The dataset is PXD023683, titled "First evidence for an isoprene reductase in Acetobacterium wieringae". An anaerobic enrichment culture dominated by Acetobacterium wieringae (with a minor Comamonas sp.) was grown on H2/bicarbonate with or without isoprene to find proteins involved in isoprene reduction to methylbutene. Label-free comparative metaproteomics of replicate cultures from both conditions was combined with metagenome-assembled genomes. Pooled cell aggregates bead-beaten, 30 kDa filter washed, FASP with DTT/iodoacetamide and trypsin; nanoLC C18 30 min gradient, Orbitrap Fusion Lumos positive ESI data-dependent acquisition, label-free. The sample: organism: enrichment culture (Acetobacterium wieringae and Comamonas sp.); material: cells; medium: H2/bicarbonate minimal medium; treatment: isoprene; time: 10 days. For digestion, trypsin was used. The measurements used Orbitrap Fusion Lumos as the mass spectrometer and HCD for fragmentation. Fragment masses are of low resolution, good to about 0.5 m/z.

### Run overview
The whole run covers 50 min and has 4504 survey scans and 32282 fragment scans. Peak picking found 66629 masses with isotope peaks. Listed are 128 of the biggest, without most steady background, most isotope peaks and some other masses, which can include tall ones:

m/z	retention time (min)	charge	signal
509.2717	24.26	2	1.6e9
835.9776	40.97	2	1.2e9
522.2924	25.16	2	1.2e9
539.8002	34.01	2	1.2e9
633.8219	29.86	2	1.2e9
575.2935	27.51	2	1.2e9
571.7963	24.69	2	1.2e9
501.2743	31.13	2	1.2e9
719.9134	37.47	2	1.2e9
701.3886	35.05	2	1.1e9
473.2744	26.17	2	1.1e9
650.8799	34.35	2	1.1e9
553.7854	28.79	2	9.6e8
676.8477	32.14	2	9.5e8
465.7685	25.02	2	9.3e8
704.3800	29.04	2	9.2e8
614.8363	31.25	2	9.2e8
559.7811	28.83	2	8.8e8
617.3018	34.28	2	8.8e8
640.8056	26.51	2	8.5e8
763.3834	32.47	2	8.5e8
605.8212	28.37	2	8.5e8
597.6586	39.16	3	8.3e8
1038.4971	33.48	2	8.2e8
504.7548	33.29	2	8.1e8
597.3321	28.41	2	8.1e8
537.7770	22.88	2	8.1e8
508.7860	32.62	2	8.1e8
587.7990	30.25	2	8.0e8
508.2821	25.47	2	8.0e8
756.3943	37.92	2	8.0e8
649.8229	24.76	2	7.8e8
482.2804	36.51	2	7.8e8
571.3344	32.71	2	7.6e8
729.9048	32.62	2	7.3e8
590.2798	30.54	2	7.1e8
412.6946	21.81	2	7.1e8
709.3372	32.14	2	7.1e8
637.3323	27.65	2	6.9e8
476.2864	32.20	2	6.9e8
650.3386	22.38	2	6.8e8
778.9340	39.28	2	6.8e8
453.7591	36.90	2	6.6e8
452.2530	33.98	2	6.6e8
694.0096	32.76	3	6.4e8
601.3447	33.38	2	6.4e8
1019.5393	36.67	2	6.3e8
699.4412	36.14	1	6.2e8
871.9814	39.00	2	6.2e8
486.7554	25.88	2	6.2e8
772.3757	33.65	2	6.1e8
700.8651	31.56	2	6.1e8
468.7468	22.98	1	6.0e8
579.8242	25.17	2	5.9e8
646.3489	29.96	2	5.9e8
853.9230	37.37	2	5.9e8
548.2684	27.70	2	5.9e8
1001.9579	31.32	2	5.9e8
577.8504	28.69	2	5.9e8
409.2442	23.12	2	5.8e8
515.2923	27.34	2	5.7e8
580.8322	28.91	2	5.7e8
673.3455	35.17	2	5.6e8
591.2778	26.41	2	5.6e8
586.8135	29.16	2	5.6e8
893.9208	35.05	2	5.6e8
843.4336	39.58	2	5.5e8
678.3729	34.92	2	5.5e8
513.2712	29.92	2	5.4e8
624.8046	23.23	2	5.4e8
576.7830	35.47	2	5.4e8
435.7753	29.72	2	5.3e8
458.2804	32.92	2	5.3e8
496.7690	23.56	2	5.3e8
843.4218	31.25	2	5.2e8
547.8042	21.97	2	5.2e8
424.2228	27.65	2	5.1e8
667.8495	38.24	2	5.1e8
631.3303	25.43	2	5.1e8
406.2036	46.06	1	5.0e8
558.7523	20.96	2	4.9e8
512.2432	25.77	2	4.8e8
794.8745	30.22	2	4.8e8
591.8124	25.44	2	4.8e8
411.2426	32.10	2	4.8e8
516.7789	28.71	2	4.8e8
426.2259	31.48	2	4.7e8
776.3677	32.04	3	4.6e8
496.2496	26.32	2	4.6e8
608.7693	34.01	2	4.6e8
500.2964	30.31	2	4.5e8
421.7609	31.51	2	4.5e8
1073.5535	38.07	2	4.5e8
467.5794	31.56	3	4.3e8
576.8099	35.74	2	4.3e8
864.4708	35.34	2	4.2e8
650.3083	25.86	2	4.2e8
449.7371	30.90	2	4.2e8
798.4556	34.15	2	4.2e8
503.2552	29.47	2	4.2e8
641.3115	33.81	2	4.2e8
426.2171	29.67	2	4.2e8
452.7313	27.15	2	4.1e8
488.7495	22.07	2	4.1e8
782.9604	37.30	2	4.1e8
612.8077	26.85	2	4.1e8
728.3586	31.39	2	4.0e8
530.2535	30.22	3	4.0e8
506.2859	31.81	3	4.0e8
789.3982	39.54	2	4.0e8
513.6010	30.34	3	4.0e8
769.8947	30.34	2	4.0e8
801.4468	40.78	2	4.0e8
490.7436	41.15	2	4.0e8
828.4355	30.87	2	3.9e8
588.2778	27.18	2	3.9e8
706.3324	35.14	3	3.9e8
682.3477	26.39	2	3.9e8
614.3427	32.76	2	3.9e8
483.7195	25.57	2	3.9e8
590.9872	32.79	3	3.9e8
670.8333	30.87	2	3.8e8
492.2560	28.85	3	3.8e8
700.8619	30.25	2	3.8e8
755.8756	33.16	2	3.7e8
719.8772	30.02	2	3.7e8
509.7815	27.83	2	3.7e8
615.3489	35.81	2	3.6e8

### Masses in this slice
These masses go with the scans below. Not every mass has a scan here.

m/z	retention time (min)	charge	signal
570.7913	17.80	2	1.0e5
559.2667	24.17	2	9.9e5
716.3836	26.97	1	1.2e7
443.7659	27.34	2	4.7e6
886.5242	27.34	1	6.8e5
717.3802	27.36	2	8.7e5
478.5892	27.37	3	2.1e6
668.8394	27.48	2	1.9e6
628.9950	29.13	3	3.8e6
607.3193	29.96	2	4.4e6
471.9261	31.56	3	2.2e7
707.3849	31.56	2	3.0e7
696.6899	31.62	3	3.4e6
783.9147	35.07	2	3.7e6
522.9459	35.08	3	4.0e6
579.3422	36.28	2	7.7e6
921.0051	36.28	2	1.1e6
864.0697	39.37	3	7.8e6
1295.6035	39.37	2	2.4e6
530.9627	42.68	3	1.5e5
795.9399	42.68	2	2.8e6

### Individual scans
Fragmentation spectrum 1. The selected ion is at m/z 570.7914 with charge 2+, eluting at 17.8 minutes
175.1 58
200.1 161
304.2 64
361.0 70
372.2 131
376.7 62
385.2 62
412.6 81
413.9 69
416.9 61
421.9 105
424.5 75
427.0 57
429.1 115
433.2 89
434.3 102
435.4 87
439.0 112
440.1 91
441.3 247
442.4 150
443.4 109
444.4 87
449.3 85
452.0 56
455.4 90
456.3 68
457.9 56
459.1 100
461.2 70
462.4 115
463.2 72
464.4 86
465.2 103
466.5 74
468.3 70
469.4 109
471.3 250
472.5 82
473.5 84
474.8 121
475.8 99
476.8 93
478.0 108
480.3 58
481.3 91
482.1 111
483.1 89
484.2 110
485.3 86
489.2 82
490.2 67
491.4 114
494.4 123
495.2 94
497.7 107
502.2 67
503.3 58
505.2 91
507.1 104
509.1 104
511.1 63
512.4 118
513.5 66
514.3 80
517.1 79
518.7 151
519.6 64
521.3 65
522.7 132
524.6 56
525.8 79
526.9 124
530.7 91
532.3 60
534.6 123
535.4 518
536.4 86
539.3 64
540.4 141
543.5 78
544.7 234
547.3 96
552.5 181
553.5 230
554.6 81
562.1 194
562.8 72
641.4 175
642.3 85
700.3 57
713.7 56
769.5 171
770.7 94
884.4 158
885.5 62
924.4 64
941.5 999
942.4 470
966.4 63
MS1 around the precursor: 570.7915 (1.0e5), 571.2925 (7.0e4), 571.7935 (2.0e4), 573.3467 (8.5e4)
Identified fragments: 175.1 is y1; 304.2 is y2; 441.3 is y3; 540.4 is y4; 641.4 is y5; 769.5 is y6; 884.4 is y7; 941.5 is y8; 471.3 is y8++; 535.4 is y9++; 200.1 is b2; 372.2 is b4; 700.3 is b7; 966.4 is b9; 924.4 is y8-NH3; 562.1 is prec-H2O++; 642.3 is y5 13C; 770.7 is y6 13C; 885.5 is y7 13C; 942.4 is y8 13C
Match: AKGDQTVHER (almost certain, 99%)

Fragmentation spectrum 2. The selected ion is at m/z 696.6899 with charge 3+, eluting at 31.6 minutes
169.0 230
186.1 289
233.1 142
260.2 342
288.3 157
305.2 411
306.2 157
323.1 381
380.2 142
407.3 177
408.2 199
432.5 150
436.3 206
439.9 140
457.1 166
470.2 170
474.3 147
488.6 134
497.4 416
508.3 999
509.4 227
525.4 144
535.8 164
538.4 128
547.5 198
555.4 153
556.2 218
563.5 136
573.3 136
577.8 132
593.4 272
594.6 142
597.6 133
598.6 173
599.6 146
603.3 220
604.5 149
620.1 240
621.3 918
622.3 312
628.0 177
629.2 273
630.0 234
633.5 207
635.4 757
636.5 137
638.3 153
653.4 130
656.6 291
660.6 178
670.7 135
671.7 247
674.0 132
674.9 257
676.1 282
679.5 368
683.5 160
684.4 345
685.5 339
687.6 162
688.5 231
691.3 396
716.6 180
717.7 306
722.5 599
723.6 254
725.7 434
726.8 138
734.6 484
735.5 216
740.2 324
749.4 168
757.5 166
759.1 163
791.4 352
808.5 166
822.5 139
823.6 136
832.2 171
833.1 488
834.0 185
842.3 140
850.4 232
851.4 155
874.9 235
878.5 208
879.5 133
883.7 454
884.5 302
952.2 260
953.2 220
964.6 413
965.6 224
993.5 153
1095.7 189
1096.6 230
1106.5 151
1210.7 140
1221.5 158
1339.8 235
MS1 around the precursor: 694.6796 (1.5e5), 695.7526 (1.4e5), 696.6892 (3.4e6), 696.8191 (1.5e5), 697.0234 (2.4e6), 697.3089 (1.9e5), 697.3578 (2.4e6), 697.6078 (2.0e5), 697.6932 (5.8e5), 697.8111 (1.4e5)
Identified fragments: 260.2 is y2; 407.3 is y3; 508.3 is y4; 722.5 is y6; 964.6 is y8; 1095.7 is y9; 1210.7 is y10; 883.7 is y15++; 952.2 is y16++; 635.4 is y16+++; 186.1 is b2; 323.1 is b3; 380.2 is b4; 749.4 is b7; 878.5 is b8; 439.9 is b8++; 993.5 is b9; 497.4 is b9++; 305.2 is b3-H2O; 1106.5 is b10-H2O; 603.3 is b6-H2O or y5-H2O; 621.3 is b6 or y5; 734.6 is y12++ or b13++; 850.4 is y7 or a8; 509.4 is y4 13C; 723.6 is y6 13C; 879.5 is b8 13C; 965.6 is y8 13C
Match: GQHGQIKEDMNQTITFLK (almost certain, 99%)

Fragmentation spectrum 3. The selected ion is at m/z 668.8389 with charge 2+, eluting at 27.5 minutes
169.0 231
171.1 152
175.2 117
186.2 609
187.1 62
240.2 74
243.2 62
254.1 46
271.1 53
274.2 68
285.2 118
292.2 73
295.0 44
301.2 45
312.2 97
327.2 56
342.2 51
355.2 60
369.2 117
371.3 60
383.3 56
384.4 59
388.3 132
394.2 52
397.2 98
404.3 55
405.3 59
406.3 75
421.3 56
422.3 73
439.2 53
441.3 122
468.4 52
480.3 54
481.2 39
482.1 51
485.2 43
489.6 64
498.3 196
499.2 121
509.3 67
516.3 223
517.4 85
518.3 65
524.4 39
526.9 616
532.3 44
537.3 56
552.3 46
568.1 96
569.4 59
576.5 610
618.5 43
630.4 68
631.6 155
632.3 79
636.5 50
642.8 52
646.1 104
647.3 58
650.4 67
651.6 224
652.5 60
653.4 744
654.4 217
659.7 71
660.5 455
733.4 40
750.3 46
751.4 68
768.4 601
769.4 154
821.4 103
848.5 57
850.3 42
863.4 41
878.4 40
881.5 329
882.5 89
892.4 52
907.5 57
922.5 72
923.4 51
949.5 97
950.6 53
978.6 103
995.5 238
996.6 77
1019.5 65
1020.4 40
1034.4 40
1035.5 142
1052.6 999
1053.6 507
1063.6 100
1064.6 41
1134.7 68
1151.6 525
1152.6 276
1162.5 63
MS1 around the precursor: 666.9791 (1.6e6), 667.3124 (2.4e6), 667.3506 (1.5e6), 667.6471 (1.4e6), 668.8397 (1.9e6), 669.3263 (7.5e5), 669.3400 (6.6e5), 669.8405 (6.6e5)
Identified fragments: 175.2 is y1; 274.2 is y2; 388.3 is y3; 516.3 is y4; 653.4 is y5; 768.4 is y6; 881.5 is y7; 441.3 is y7++; 995.5 is y8; 1052.6 is y9; 526.9 is y9++; 1151.6 is y10; 576.5 is y10++; 186.2 is b2; 285.2 is b3; 342.2 is b4; 569.4 is b6; 821.4 is b8; 949.5 is b9; 1063.6 is b10; 1162.5 is b11; 371.3 is y3-NH3; 750.3 is y6-H2O; 751.4 is y6-NH3; 863.4 is y7-H2O; 169.0 is b2-NH3; 439.2 is b5-NH3; 552.3 is b6-NH3; 498.3 is y4-H2O or y8++; 1035.5 is y9-NH3 or a10; 517.4 is y4 13C; 654.4 is y5 13C; 769.4 is y6 13C; 882.5 is y7 13C; 950.6 is b9 13C; 996.6 is y8 13C; 1053.6 is y9 13C; 1064.6 is b10 13C; 1152.6 is y10 13C
Match: GQVGNLDHQNVR (almost certain, 99%)

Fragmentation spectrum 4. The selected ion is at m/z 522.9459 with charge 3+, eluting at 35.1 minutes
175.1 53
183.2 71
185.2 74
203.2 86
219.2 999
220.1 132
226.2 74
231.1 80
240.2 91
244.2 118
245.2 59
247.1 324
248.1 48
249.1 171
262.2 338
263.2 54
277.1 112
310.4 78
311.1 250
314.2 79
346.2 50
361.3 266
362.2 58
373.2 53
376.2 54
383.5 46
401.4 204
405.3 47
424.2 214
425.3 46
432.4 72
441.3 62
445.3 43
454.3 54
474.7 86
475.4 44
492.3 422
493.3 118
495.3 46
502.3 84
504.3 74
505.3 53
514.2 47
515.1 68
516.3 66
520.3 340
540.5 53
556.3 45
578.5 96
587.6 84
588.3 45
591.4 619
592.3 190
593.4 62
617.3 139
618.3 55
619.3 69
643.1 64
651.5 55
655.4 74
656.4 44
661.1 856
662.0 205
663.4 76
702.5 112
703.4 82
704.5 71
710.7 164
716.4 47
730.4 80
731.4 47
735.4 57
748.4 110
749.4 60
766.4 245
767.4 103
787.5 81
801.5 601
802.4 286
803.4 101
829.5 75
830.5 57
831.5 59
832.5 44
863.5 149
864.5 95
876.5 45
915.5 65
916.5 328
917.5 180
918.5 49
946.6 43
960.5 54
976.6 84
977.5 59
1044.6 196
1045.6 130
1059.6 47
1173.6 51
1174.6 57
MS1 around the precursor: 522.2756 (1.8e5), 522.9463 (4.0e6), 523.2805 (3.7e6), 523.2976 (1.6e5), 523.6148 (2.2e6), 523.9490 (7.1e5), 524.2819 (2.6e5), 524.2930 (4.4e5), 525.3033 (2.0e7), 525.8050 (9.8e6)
Identified fragments: 262.2 is y2; 361.3 is y3; 492.3 is y4; 591.4 is y5; 801.5 is y7; 401.4 is y7++; 916.5 is y8; 1044.6 is y9; 1173.6 is y10; 587.6 is y10++; 661.1 is y11++; 710.7 is y12++; 247.1 is b2; 651.5 is b5; 766.4 is b6; 863.5 is b7; 432.4 is b7++; 976.6 is b8; 244.2 is y2-H2O; 578.5 is y10-H2O++; 376.2 is b3-H2O; 748.4 is b6-H2O; 219.2 is a2; 362.2 is y3 13C; 493.3 is y4 13C; 592.3 is y5 13C; 767.4 is b6 13C; 802.4 is y7 13C; 864.5 is b7 13C; 917.5 is y8 13C; 977.5 is b8 13C; 1045.6 is y9 13C
Match: FVFEKDPIVMVDK (almost certain, 99%)

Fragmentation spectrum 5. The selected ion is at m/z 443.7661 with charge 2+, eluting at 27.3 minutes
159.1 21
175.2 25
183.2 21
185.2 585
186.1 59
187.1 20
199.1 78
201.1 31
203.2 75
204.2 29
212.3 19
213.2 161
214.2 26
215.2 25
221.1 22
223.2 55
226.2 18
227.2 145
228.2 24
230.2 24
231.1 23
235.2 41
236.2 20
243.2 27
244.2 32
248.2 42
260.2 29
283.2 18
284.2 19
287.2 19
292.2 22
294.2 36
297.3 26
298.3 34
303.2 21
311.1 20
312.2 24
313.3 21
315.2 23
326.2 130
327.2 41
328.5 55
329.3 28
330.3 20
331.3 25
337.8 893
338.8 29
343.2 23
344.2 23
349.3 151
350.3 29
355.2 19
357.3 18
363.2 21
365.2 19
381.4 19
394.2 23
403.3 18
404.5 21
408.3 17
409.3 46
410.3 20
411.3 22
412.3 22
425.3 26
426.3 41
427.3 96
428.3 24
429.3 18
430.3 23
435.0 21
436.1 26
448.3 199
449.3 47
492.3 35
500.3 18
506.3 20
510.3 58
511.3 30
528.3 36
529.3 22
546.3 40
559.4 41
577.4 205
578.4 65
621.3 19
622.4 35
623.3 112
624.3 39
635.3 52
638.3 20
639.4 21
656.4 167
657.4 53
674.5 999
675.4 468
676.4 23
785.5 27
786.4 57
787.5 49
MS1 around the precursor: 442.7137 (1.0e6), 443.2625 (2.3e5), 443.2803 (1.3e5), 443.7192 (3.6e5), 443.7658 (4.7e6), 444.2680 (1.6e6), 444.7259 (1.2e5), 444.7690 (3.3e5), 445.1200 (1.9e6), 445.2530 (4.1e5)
Identified fragments: 248.2 is y2; 349.3 is y3; 448.3 is y4; 577.4 is y5; 674.5 is y6; 337.8 is y6++; 213.2 is b2; 639.4 is b6; 230.2 is y2-H2O; 331.3 is y3-H2O; 430.3 is y4-H2O; 559.4 is y5-H2O; 656.4 is y6-H2O; 292.2 is b3-H2O; 185.2 is a2; 350.3 is y3 13C; 449.3 is y4 13C; 578.4 is y5 13C; 675.4 is y6 13C
Match: VLPEVTTK (highly likely, 95%)

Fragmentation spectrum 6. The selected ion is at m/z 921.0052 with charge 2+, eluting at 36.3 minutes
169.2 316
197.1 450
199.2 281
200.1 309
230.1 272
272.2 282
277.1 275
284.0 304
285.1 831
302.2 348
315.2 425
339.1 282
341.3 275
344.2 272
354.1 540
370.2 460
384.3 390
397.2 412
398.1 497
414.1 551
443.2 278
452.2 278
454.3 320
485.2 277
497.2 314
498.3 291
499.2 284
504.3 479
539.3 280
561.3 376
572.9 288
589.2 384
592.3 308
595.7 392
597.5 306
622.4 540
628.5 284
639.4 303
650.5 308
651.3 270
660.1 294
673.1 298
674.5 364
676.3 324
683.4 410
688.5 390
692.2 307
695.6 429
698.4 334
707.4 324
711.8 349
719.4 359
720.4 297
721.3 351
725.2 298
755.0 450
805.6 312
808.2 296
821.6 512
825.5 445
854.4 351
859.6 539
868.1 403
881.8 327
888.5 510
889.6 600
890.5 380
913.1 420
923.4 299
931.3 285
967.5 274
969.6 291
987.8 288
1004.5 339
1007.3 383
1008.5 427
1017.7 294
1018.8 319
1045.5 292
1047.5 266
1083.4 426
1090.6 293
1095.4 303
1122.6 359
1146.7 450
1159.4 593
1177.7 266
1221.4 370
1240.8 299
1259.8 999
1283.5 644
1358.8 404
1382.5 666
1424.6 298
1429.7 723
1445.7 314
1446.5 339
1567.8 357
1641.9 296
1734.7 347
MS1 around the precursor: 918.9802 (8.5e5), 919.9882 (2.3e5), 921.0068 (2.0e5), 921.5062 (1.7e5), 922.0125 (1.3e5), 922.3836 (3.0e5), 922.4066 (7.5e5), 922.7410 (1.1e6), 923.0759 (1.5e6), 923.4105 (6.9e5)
Identified fragments: none made
Match: unidentified

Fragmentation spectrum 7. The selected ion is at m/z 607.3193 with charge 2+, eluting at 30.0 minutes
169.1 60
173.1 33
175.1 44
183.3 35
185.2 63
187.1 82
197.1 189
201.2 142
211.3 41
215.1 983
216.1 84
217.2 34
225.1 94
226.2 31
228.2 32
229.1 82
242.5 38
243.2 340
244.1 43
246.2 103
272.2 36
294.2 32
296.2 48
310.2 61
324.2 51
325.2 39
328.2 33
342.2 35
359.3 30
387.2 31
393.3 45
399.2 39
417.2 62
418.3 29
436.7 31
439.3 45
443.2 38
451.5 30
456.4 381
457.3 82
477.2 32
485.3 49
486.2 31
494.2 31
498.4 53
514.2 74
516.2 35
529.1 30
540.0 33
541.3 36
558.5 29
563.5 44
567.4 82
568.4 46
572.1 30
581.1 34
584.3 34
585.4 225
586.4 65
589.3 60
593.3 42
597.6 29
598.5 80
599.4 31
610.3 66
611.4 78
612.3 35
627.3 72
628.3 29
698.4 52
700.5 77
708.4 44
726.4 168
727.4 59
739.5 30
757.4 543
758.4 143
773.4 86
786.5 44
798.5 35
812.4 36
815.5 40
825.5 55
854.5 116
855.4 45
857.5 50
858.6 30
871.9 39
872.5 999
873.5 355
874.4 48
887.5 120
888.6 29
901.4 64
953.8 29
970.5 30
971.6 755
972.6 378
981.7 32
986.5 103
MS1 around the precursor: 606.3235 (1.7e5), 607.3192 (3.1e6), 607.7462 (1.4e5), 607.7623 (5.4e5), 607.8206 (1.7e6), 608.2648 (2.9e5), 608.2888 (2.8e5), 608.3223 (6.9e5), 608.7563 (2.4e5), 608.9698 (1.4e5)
Identified fragments: 246.2 is y2; 359.3 is y3; 456.4 is y4; 585.4 is y5; 700.5 is y6; 757.4 is y7; 872.5 is y8; 971.6 is y9; 243.2 is b2; 758.4 is b7; 228.2 is y2-H2O; 229.1 is y2-NH3; 567.4 is y5-H2O; 739.5 is y7-H2O; 854.5 is y8-H2O; 225.1 is b2-H2O; 324.2 is b3-H2O; 611.4 is b6-H2O; 215.1 is a2; 598.5 is prec-H2O++; 586.4 is y5 13C; 612.3 is b6-H2O 13C; 873.5 is y8 13C; 972.6 is y9 13C
Match: EIVDGDEPLVK (almost certain, 99%)

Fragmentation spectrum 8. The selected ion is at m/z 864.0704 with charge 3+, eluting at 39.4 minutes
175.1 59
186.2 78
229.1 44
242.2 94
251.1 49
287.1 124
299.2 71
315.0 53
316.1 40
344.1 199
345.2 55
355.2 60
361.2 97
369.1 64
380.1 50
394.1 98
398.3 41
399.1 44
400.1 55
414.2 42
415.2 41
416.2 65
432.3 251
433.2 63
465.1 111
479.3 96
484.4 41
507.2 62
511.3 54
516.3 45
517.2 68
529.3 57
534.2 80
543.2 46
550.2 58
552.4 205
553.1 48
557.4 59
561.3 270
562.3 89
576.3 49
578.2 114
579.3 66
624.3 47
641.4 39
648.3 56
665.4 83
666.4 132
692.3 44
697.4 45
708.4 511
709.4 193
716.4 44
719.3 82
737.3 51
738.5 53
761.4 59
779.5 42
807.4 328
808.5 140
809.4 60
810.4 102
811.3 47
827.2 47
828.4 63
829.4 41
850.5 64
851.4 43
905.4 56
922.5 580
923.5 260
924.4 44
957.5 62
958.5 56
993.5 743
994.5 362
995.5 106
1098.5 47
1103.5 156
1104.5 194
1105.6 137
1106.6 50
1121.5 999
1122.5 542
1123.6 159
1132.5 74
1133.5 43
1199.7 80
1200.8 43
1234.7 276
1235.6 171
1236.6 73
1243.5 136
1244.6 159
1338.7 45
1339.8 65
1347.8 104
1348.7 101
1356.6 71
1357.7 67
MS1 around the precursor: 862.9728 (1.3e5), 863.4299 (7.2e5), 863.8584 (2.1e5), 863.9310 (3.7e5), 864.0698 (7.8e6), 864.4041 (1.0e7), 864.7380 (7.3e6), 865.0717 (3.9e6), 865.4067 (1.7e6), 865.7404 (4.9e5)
Identified fragments: 175.1 is y1; 361.2 is y3; 432.3 is y4; 561.3 is y5; 708.4 is y6; 807.4 is y7; 922.5 is y8; 993.5 is y9; 1121.5 is y10; 1234.7 is y11; 1347.8 is y12; 738.5 is y13++; 229.1 is b2; 507.2 is b4; 578.2 is b5; 665.4 is b6; 828.4 is b7; 957.5 is b8; 1243.5 is b11; 1356.6 is b12; 287.1 is y2-NH3; 414.2 is y4-H2O; 905.4 is y8-NH3; 1103.5 is y10-H2O; 1104.5 is y10-NH3; 810.4 is b7-H2O; 1199.7 is b22-H2O++; 479.3 is b8++ or a4; 433.2 is y4 13C; 562.3 is y5 13C; 709.4 is y6 13C; 808.5 is y7 13C; 811.3 is b7-H2O 13C; 829.4 is b7 13C; 923.5 is y8 13C; 994.5 is y9 13C; 1105.6 is y10-NH3 13C; 1122.5 is y10 13C; 1235.6 is y11 13C; 1348.7 is y12 13C; 1357.7 is b12 13C
Match: LDDYASYETGQLIQADVFEAGER (almost certain, 99%)

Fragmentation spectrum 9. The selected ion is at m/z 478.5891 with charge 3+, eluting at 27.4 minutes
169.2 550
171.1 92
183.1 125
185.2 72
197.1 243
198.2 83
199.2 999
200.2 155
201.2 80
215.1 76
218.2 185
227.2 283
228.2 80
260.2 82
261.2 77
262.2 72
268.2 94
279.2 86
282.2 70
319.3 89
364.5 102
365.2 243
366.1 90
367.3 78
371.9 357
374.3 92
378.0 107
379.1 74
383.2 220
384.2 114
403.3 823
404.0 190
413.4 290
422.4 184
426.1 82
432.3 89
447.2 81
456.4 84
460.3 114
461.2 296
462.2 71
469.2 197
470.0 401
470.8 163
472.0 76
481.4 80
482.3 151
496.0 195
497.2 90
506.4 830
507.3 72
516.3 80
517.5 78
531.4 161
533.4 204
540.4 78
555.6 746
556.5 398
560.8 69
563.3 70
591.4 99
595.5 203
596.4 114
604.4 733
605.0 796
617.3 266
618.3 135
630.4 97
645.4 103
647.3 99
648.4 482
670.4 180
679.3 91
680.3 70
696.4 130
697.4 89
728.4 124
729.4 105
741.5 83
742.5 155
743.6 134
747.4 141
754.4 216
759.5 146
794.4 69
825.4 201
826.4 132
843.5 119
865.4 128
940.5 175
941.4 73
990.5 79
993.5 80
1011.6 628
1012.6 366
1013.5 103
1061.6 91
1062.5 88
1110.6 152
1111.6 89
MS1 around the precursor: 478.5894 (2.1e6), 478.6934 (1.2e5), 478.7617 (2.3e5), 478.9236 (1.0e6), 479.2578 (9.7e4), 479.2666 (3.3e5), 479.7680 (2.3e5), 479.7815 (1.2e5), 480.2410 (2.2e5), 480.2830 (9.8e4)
Identified fragments: 218.2 is y2; 365.2 is y3; 617.3 is y5; 754.4 is y6; 378.0 is y6++; 825.4 is y7; 413.4 is y7++; 940.5 is y8; 1011.6 is y9; 506.4 is y9++; 1110.6 is y10; 555.6 is y10++; 604.4 is y11++; 403.3 is y11+++; 227.2 is b2; 591.4 is b6-H2O; 199.2 is a2; 618.3 is y5 13C; 826.4 is y7 13C; 941.4 is y8 13C; 1012.6 is y9 13C; 1111.6 is y10 13C
Match: IIPVADAHHDFAK (almost certain, 99%)

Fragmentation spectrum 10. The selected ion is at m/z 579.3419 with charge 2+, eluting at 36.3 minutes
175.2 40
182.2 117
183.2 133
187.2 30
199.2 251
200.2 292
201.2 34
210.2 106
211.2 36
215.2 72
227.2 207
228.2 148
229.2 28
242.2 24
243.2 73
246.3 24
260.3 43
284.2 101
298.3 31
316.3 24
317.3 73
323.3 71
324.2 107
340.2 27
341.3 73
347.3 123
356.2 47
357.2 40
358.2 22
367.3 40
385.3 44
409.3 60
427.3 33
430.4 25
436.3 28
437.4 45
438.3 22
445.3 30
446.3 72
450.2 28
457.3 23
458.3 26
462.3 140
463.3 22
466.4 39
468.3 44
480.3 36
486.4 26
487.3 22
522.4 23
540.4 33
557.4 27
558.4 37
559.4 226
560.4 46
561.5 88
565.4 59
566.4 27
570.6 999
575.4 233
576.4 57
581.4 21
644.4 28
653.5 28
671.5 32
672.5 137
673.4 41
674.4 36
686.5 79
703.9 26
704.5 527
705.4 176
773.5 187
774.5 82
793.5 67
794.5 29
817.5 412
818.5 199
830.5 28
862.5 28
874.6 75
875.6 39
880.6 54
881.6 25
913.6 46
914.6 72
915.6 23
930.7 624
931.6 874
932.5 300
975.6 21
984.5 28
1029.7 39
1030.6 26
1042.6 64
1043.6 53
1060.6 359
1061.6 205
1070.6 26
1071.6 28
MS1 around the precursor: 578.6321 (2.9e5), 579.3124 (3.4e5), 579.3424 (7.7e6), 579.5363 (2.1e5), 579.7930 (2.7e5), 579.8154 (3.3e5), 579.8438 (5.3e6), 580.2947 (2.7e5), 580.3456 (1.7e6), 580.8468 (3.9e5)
Identified fragments: 260.3 is y2; 347.3 is y3; 462.3 is y4; 575.4 is y5; 704.5 is y6; 817.5 is y7; 930.7 is y8; 1029.7 is y9; 228.2 is b2; 341.3 is b3; 243.2 is y2-NH3; 445.3 is y4-NH3; 557.4 is y5-H2O; 558.4 is y5-NH3; 686.5 is y6-H2O; 913.6 is y8-NH3; 210.2 is b2-H2O; 323.3 is b3-H2O; 324.2 is b3-NH3; 436.3 is b4-H2O; 437.4 is b4-NH3; 565.4 is b5-H2O; 793.5 is b7-H2O; 880.6 is b8-H2O; 200.2 is a2; 570.6 is prec-H2O++; 463.3 is y4 13C; 576.4 is y5 13C; 705.4 is y6 13C; 818.5 is y7 13C; 1030.6 is y9 13C
Match: QVLLEIDSLK (almost certain, 99%)

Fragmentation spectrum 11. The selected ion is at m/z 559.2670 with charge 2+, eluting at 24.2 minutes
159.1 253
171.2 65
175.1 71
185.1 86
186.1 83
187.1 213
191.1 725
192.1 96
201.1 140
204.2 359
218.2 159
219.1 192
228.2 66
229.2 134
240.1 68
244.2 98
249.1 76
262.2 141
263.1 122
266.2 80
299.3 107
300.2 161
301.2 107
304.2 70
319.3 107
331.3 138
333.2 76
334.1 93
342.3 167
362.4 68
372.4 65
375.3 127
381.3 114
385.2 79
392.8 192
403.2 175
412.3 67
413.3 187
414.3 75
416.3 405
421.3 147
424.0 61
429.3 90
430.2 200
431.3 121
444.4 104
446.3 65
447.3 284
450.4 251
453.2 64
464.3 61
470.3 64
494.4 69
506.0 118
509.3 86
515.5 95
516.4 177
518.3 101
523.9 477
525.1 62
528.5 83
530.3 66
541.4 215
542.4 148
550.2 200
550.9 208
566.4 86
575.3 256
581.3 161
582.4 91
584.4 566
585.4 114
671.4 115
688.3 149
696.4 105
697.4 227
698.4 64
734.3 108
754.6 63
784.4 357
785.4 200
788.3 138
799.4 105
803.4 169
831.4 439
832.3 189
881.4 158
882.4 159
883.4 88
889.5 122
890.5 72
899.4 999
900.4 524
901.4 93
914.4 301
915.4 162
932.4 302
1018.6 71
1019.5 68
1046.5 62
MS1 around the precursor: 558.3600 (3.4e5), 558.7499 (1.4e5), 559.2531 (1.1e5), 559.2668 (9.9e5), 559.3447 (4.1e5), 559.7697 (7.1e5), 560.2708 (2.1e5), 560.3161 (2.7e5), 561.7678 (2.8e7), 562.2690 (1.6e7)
Identified fragments: 204.2 is y2; 319.3 is y3; 447.3 is y4; 584.4 is y5; 697.4 is y6; 784.4 is y7; 392.8 is y7++; 899.4 is y8; 450.4 is y8++; 1046.5 is y9; 523.9 is y9++; 219.1 is b2; 334.1 is b3; 421.3 is b4; 671.4 is b6; 799.4 is b7; 914.4 is b8; 429.3 is y4-H2O; 430.2 is y4-NH3; 881.4 is y8-H2O; 882.4 is y8-NH3; 201.1 is b2-H2O; 403.2 is b4-H2O; 191.1 is a2; 585.4 is y5 13C; 698.4 is y6 13C; 785.4 is y7 13C; 883.4 is y8-NH3 13C; 900.4 is y8 13C; 915.4 is b8 13C
Match: AFDSLHQDGK (almost certain, 99%)

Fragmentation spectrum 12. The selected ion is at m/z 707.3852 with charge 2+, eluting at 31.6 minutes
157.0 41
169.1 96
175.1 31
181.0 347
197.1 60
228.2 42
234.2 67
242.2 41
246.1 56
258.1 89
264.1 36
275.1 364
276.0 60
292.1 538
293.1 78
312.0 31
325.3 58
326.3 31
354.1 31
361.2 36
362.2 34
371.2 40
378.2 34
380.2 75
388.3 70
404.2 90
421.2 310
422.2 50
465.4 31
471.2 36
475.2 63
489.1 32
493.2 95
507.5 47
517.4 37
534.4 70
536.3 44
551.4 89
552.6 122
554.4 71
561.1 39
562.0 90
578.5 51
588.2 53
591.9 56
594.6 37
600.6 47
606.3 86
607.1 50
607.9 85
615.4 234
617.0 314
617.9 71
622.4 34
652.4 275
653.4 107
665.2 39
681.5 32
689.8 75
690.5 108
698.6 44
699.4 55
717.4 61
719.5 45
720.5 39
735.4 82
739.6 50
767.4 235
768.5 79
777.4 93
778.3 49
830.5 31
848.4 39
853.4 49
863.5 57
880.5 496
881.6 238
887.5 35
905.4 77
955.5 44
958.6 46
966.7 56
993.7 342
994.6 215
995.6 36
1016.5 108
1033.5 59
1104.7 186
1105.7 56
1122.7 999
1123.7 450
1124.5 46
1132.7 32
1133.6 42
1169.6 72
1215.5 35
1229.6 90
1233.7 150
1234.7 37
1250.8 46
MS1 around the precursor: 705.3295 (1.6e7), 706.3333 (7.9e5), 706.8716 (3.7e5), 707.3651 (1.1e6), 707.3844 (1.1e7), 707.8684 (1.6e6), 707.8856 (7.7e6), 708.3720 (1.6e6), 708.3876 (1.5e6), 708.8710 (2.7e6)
Identified fragments: 388.3 is y3; 551.4 is y4; 652.4 is y5; 767.4 is y6; 880.5 is y7; 993.7 is y8; 1122.7 is y9; 562.0 is y9++; 1250.8 is y10; 292.1 is b2; 421.2 is b3; 1104.7 is y9-H2O; 1233.7 is y10-NH3; 617.0 is y10-H2O++; 404.2 is b3-NH3; 264.1 is a2; 275.1 is y2 or b2-NH3; 422.2 is b3 13C; 653.4 is y5 13C; 768.5 is y6 13C; 881.6 is y7 13C; 994.6 is y8 13C; 1123.7 is y9 13C; 1234.7 is y10-NH3 13C
Match: YQEILDTYIKK (almost certain, 99%)

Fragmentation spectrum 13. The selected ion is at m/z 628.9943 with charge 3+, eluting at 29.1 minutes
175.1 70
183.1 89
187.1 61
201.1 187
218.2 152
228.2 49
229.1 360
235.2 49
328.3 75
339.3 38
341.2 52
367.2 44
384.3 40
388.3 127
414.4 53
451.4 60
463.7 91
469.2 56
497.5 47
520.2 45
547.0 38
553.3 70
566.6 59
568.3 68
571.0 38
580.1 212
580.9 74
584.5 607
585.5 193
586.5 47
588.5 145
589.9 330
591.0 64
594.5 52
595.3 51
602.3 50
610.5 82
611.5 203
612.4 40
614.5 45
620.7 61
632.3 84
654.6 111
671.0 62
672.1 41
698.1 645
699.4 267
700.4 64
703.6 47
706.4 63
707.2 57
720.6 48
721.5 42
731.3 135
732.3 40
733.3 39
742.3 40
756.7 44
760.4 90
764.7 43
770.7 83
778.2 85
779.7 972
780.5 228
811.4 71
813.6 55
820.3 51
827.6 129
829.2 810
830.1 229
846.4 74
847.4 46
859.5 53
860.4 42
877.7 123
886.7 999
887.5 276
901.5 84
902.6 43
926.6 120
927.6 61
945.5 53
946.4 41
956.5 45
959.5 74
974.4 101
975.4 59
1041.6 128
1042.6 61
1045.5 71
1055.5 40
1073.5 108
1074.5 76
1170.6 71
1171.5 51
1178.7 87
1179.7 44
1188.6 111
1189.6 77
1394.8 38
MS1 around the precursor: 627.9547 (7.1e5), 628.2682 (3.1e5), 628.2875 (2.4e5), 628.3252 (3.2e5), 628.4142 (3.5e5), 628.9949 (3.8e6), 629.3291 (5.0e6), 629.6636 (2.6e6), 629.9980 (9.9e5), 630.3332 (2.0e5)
Identified fragments: 218.2 is y2; 388.3 is y4; 584.5 is y6; 827.6 is y8; 414.4 is y8++; 926.6 is y9; 463.7 is y9++; 1041.6 is y10; 1178.7 is y11; 589.9 is y11++; 654.6 is y12++; 1394.8 is y13; 698.1 is y13++; 779.7 is y14++; 829.2 is y15++; 886.7 is y16++; 229.1 is b2; 328.3 is b3; 959.5 is b8; 778.2 is b14++; 201.1 is a2 or y2-NH3; 585.5 is y6 13C; 927.6 is y9 13C; 1042.6 is y10 13C; 1179.7 is y11 13C
Match: IDVYSEHDVKDPVGIAK (almost certain, 99%)

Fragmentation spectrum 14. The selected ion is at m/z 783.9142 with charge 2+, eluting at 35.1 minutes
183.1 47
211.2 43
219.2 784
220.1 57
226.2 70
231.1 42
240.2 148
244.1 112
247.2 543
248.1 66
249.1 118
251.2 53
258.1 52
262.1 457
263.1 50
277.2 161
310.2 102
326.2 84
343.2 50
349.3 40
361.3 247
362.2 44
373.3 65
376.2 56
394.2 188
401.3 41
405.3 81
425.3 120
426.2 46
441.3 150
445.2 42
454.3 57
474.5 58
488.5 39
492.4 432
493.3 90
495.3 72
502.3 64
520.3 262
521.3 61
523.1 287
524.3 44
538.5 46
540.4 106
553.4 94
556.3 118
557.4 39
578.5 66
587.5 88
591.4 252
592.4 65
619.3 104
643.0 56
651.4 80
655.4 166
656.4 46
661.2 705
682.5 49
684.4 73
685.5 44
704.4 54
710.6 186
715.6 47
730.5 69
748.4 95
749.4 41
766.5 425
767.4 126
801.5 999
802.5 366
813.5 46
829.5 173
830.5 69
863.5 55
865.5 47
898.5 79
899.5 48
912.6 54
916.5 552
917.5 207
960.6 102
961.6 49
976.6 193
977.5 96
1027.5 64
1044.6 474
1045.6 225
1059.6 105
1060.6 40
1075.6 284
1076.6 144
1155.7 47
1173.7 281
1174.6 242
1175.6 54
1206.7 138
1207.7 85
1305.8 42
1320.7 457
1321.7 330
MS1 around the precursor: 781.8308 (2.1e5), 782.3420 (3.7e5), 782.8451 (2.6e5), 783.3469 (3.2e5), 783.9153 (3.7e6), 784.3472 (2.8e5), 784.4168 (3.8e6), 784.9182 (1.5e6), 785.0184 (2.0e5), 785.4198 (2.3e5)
The same neutral mass as scan 4, in a different charge state and at about the same time. Shared peaks include scan 4's y7, y7++, y8, y9, y10, y10++, y11++ and y12++.
Identified fragments: 262.1 is y2; 361.3 is y3; 492.4 is y4; 591.4 is y5; 704.4 is y6; 801.5 is y7; 401.3 is y7++; 916.5 is y8; 1044.6 is y9; 523.1 is y9++; 1173.7 is y10; 587.5 is y10++; 1320.7 is y11; 661.2 is y11++; 710.6 is y12++; 247.2 is b2; 394.2 is b3; 651.4 is b5; 766.5 is b6; 863.5 is b7; 976.6 is b8; 1075.6 is b9; 1206.7 is b10; 1305.8 is b11; 244.1 is y2-H2O; 343.2 is y3-H2O; 898.5 is y8-H2O; 1027.5 is y9-NH3; 1155.7 is y10-H2O; 376.2 is b3-H2O; 748.4 is b6-H2O; 219.2 is a2; 495.3 is a4; 362.2 is y3 13C; 493.3 is y4 13C; 592.4 is y5 13C; 767.4 is b6 13C; 802.5 is y7 13C; 917.5 is y8 13C; 977.5 is b8 13C; 1045.6 is y9 13C; 1076.6 is b9 13C; 1174.6 is y10 13C; 1207.7 is b10 13C; 1321.7 is y11 13C
Match: FVFEKDPIVMVDK (almost certain, 99%)

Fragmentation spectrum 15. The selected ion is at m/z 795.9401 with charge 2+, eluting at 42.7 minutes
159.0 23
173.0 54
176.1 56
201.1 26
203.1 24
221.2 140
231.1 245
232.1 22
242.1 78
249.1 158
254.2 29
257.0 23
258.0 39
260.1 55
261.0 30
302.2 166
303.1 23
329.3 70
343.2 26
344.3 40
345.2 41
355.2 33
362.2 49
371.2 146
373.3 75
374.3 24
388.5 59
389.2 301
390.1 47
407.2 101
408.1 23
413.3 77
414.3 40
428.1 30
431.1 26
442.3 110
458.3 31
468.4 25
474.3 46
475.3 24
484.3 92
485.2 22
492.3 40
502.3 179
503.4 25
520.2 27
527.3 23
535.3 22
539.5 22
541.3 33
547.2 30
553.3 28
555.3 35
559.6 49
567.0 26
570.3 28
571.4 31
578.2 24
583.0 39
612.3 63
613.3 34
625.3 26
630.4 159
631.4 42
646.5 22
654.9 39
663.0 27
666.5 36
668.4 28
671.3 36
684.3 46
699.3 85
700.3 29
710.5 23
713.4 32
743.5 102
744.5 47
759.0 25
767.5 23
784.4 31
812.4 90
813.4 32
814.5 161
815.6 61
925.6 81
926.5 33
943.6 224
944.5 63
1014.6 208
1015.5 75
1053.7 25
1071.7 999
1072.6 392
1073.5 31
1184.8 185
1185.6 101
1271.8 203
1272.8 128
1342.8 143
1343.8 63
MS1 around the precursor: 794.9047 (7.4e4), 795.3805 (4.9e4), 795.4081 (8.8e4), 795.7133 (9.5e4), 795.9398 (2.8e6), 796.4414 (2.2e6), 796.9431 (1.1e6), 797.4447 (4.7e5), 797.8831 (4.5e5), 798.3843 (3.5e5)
Identified fragments: 373.3 is y3; 630.4 is y5; 743.5 is y6; 814.5 is y7; 943.6 is y8; 1014.6 is y9; 1071.7 is y10; 1184.8 is y11; 1271.8 is y12; 1342.8 is y13; 249.1 is b2; 407.2 is b4; 520.2 is b5; 484.3 is y4-H2O; 925.6 is y8-H2O; 1053.7 is y10-H2O; 231.1 is b2-H2O; 302.2 is b3-H2O; 389.2 is b4-H2O; 221.2 is a2; 492.3 is a5; 502.3 is y4 or b5-H2O; 374.3 is y3 13C; 390.1 is b4-H2O 13C; 408.1 is b4 13C; 485.2 is y4-H2O 13C; 631.4 is y5 13C; 744.5 is y6 13C; 815.6 is y7 13C; 944.5 is y8 13C; 1015.5 is y9 13C; 1072.6 is y10 13C; 1185.6 is y11 13C; 1272.8 is y12 13C; 1343.8 is y13 13C
Match: FTASIGAEAIQELLK (almost certain, 99%)

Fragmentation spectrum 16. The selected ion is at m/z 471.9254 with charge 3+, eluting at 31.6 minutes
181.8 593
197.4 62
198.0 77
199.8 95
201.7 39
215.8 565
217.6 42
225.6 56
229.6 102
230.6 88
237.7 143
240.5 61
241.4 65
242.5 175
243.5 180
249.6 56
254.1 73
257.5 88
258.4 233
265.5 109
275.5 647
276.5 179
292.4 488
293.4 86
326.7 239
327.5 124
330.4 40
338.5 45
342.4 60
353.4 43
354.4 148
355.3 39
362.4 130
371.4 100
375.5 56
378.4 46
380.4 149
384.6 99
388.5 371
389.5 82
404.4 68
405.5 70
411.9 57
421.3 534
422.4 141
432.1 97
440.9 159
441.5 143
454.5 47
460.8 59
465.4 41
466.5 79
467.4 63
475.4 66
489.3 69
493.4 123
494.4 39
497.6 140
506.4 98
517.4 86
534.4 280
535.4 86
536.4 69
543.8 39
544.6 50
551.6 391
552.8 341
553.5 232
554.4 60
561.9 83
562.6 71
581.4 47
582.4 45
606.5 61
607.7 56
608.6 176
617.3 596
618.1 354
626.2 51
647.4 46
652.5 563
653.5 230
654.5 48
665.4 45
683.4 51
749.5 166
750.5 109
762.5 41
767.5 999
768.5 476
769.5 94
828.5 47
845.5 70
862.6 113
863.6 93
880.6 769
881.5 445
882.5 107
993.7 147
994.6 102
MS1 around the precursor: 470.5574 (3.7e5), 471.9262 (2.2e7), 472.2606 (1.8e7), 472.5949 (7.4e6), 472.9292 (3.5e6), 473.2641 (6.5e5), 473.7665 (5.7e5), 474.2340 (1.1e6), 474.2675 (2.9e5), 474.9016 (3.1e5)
Same neutral mass as scan 12, in a different charge state and at about the same time. Shared peaks include scan 12's b2, b3, y3, y4, y5, y6, y7 and y8.
Identified fragments: 275.5 is y2; 388.5 is y3; 551.6 is y4; 652.5 is y5; 767.5 is y6; 384.6 is y6++; 880.6 is y7; 440.9 is y7++; 993.7 is y8; 497.6 is y8++; 292.4 is b2; 421.3 is b3; 534.4 is b4; 647.4 is b5; 762.5 is b6; 371.4 is y3-NH3; 517.4 is b4-NH3; 506.4 is a4; 389.5 is y3 13C; 422.4 is b3 13C; 535.4 is b4 13C; 653.5 is y5 13C; 768.5 is y6 13C; 881.5 is y7 13C; 994.6 is y8 13C
Match: YQEILDTYIKK (almost certain, 99%)

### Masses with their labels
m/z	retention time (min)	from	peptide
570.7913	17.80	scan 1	AKGDQTVHER
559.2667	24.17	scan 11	AFDSLHQDGK
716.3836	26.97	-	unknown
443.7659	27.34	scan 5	VLPEVTTK
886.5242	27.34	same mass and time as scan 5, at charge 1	VLPEVTTK
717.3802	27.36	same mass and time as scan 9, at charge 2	IIPVADAHHDFAK
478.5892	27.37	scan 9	IIPVADAHHDFAK
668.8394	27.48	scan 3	GQVGNLDHQNVR
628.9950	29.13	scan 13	IDVYSEHDVKDPVGIAK
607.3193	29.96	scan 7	EIVDGDEPLVK
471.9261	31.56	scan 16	YQEILDTYIKK
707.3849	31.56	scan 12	YQEILDTYIKK
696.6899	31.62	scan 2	GQHGQIKEDMNQTITFLK
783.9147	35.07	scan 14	FVFEKDPIVMVDK
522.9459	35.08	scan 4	FVFEKDPIVMVDK
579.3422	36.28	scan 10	QVLLEIDSLK
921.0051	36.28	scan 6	unknown
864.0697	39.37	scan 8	LDDYASYETGQLIQADVFEAGER
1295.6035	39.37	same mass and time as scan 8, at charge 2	LDDYASYETGQLIQADVFEAGER
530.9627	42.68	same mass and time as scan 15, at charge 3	FTASIGAEAIQELLK
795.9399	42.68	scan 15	FTASIGAEAIQELLK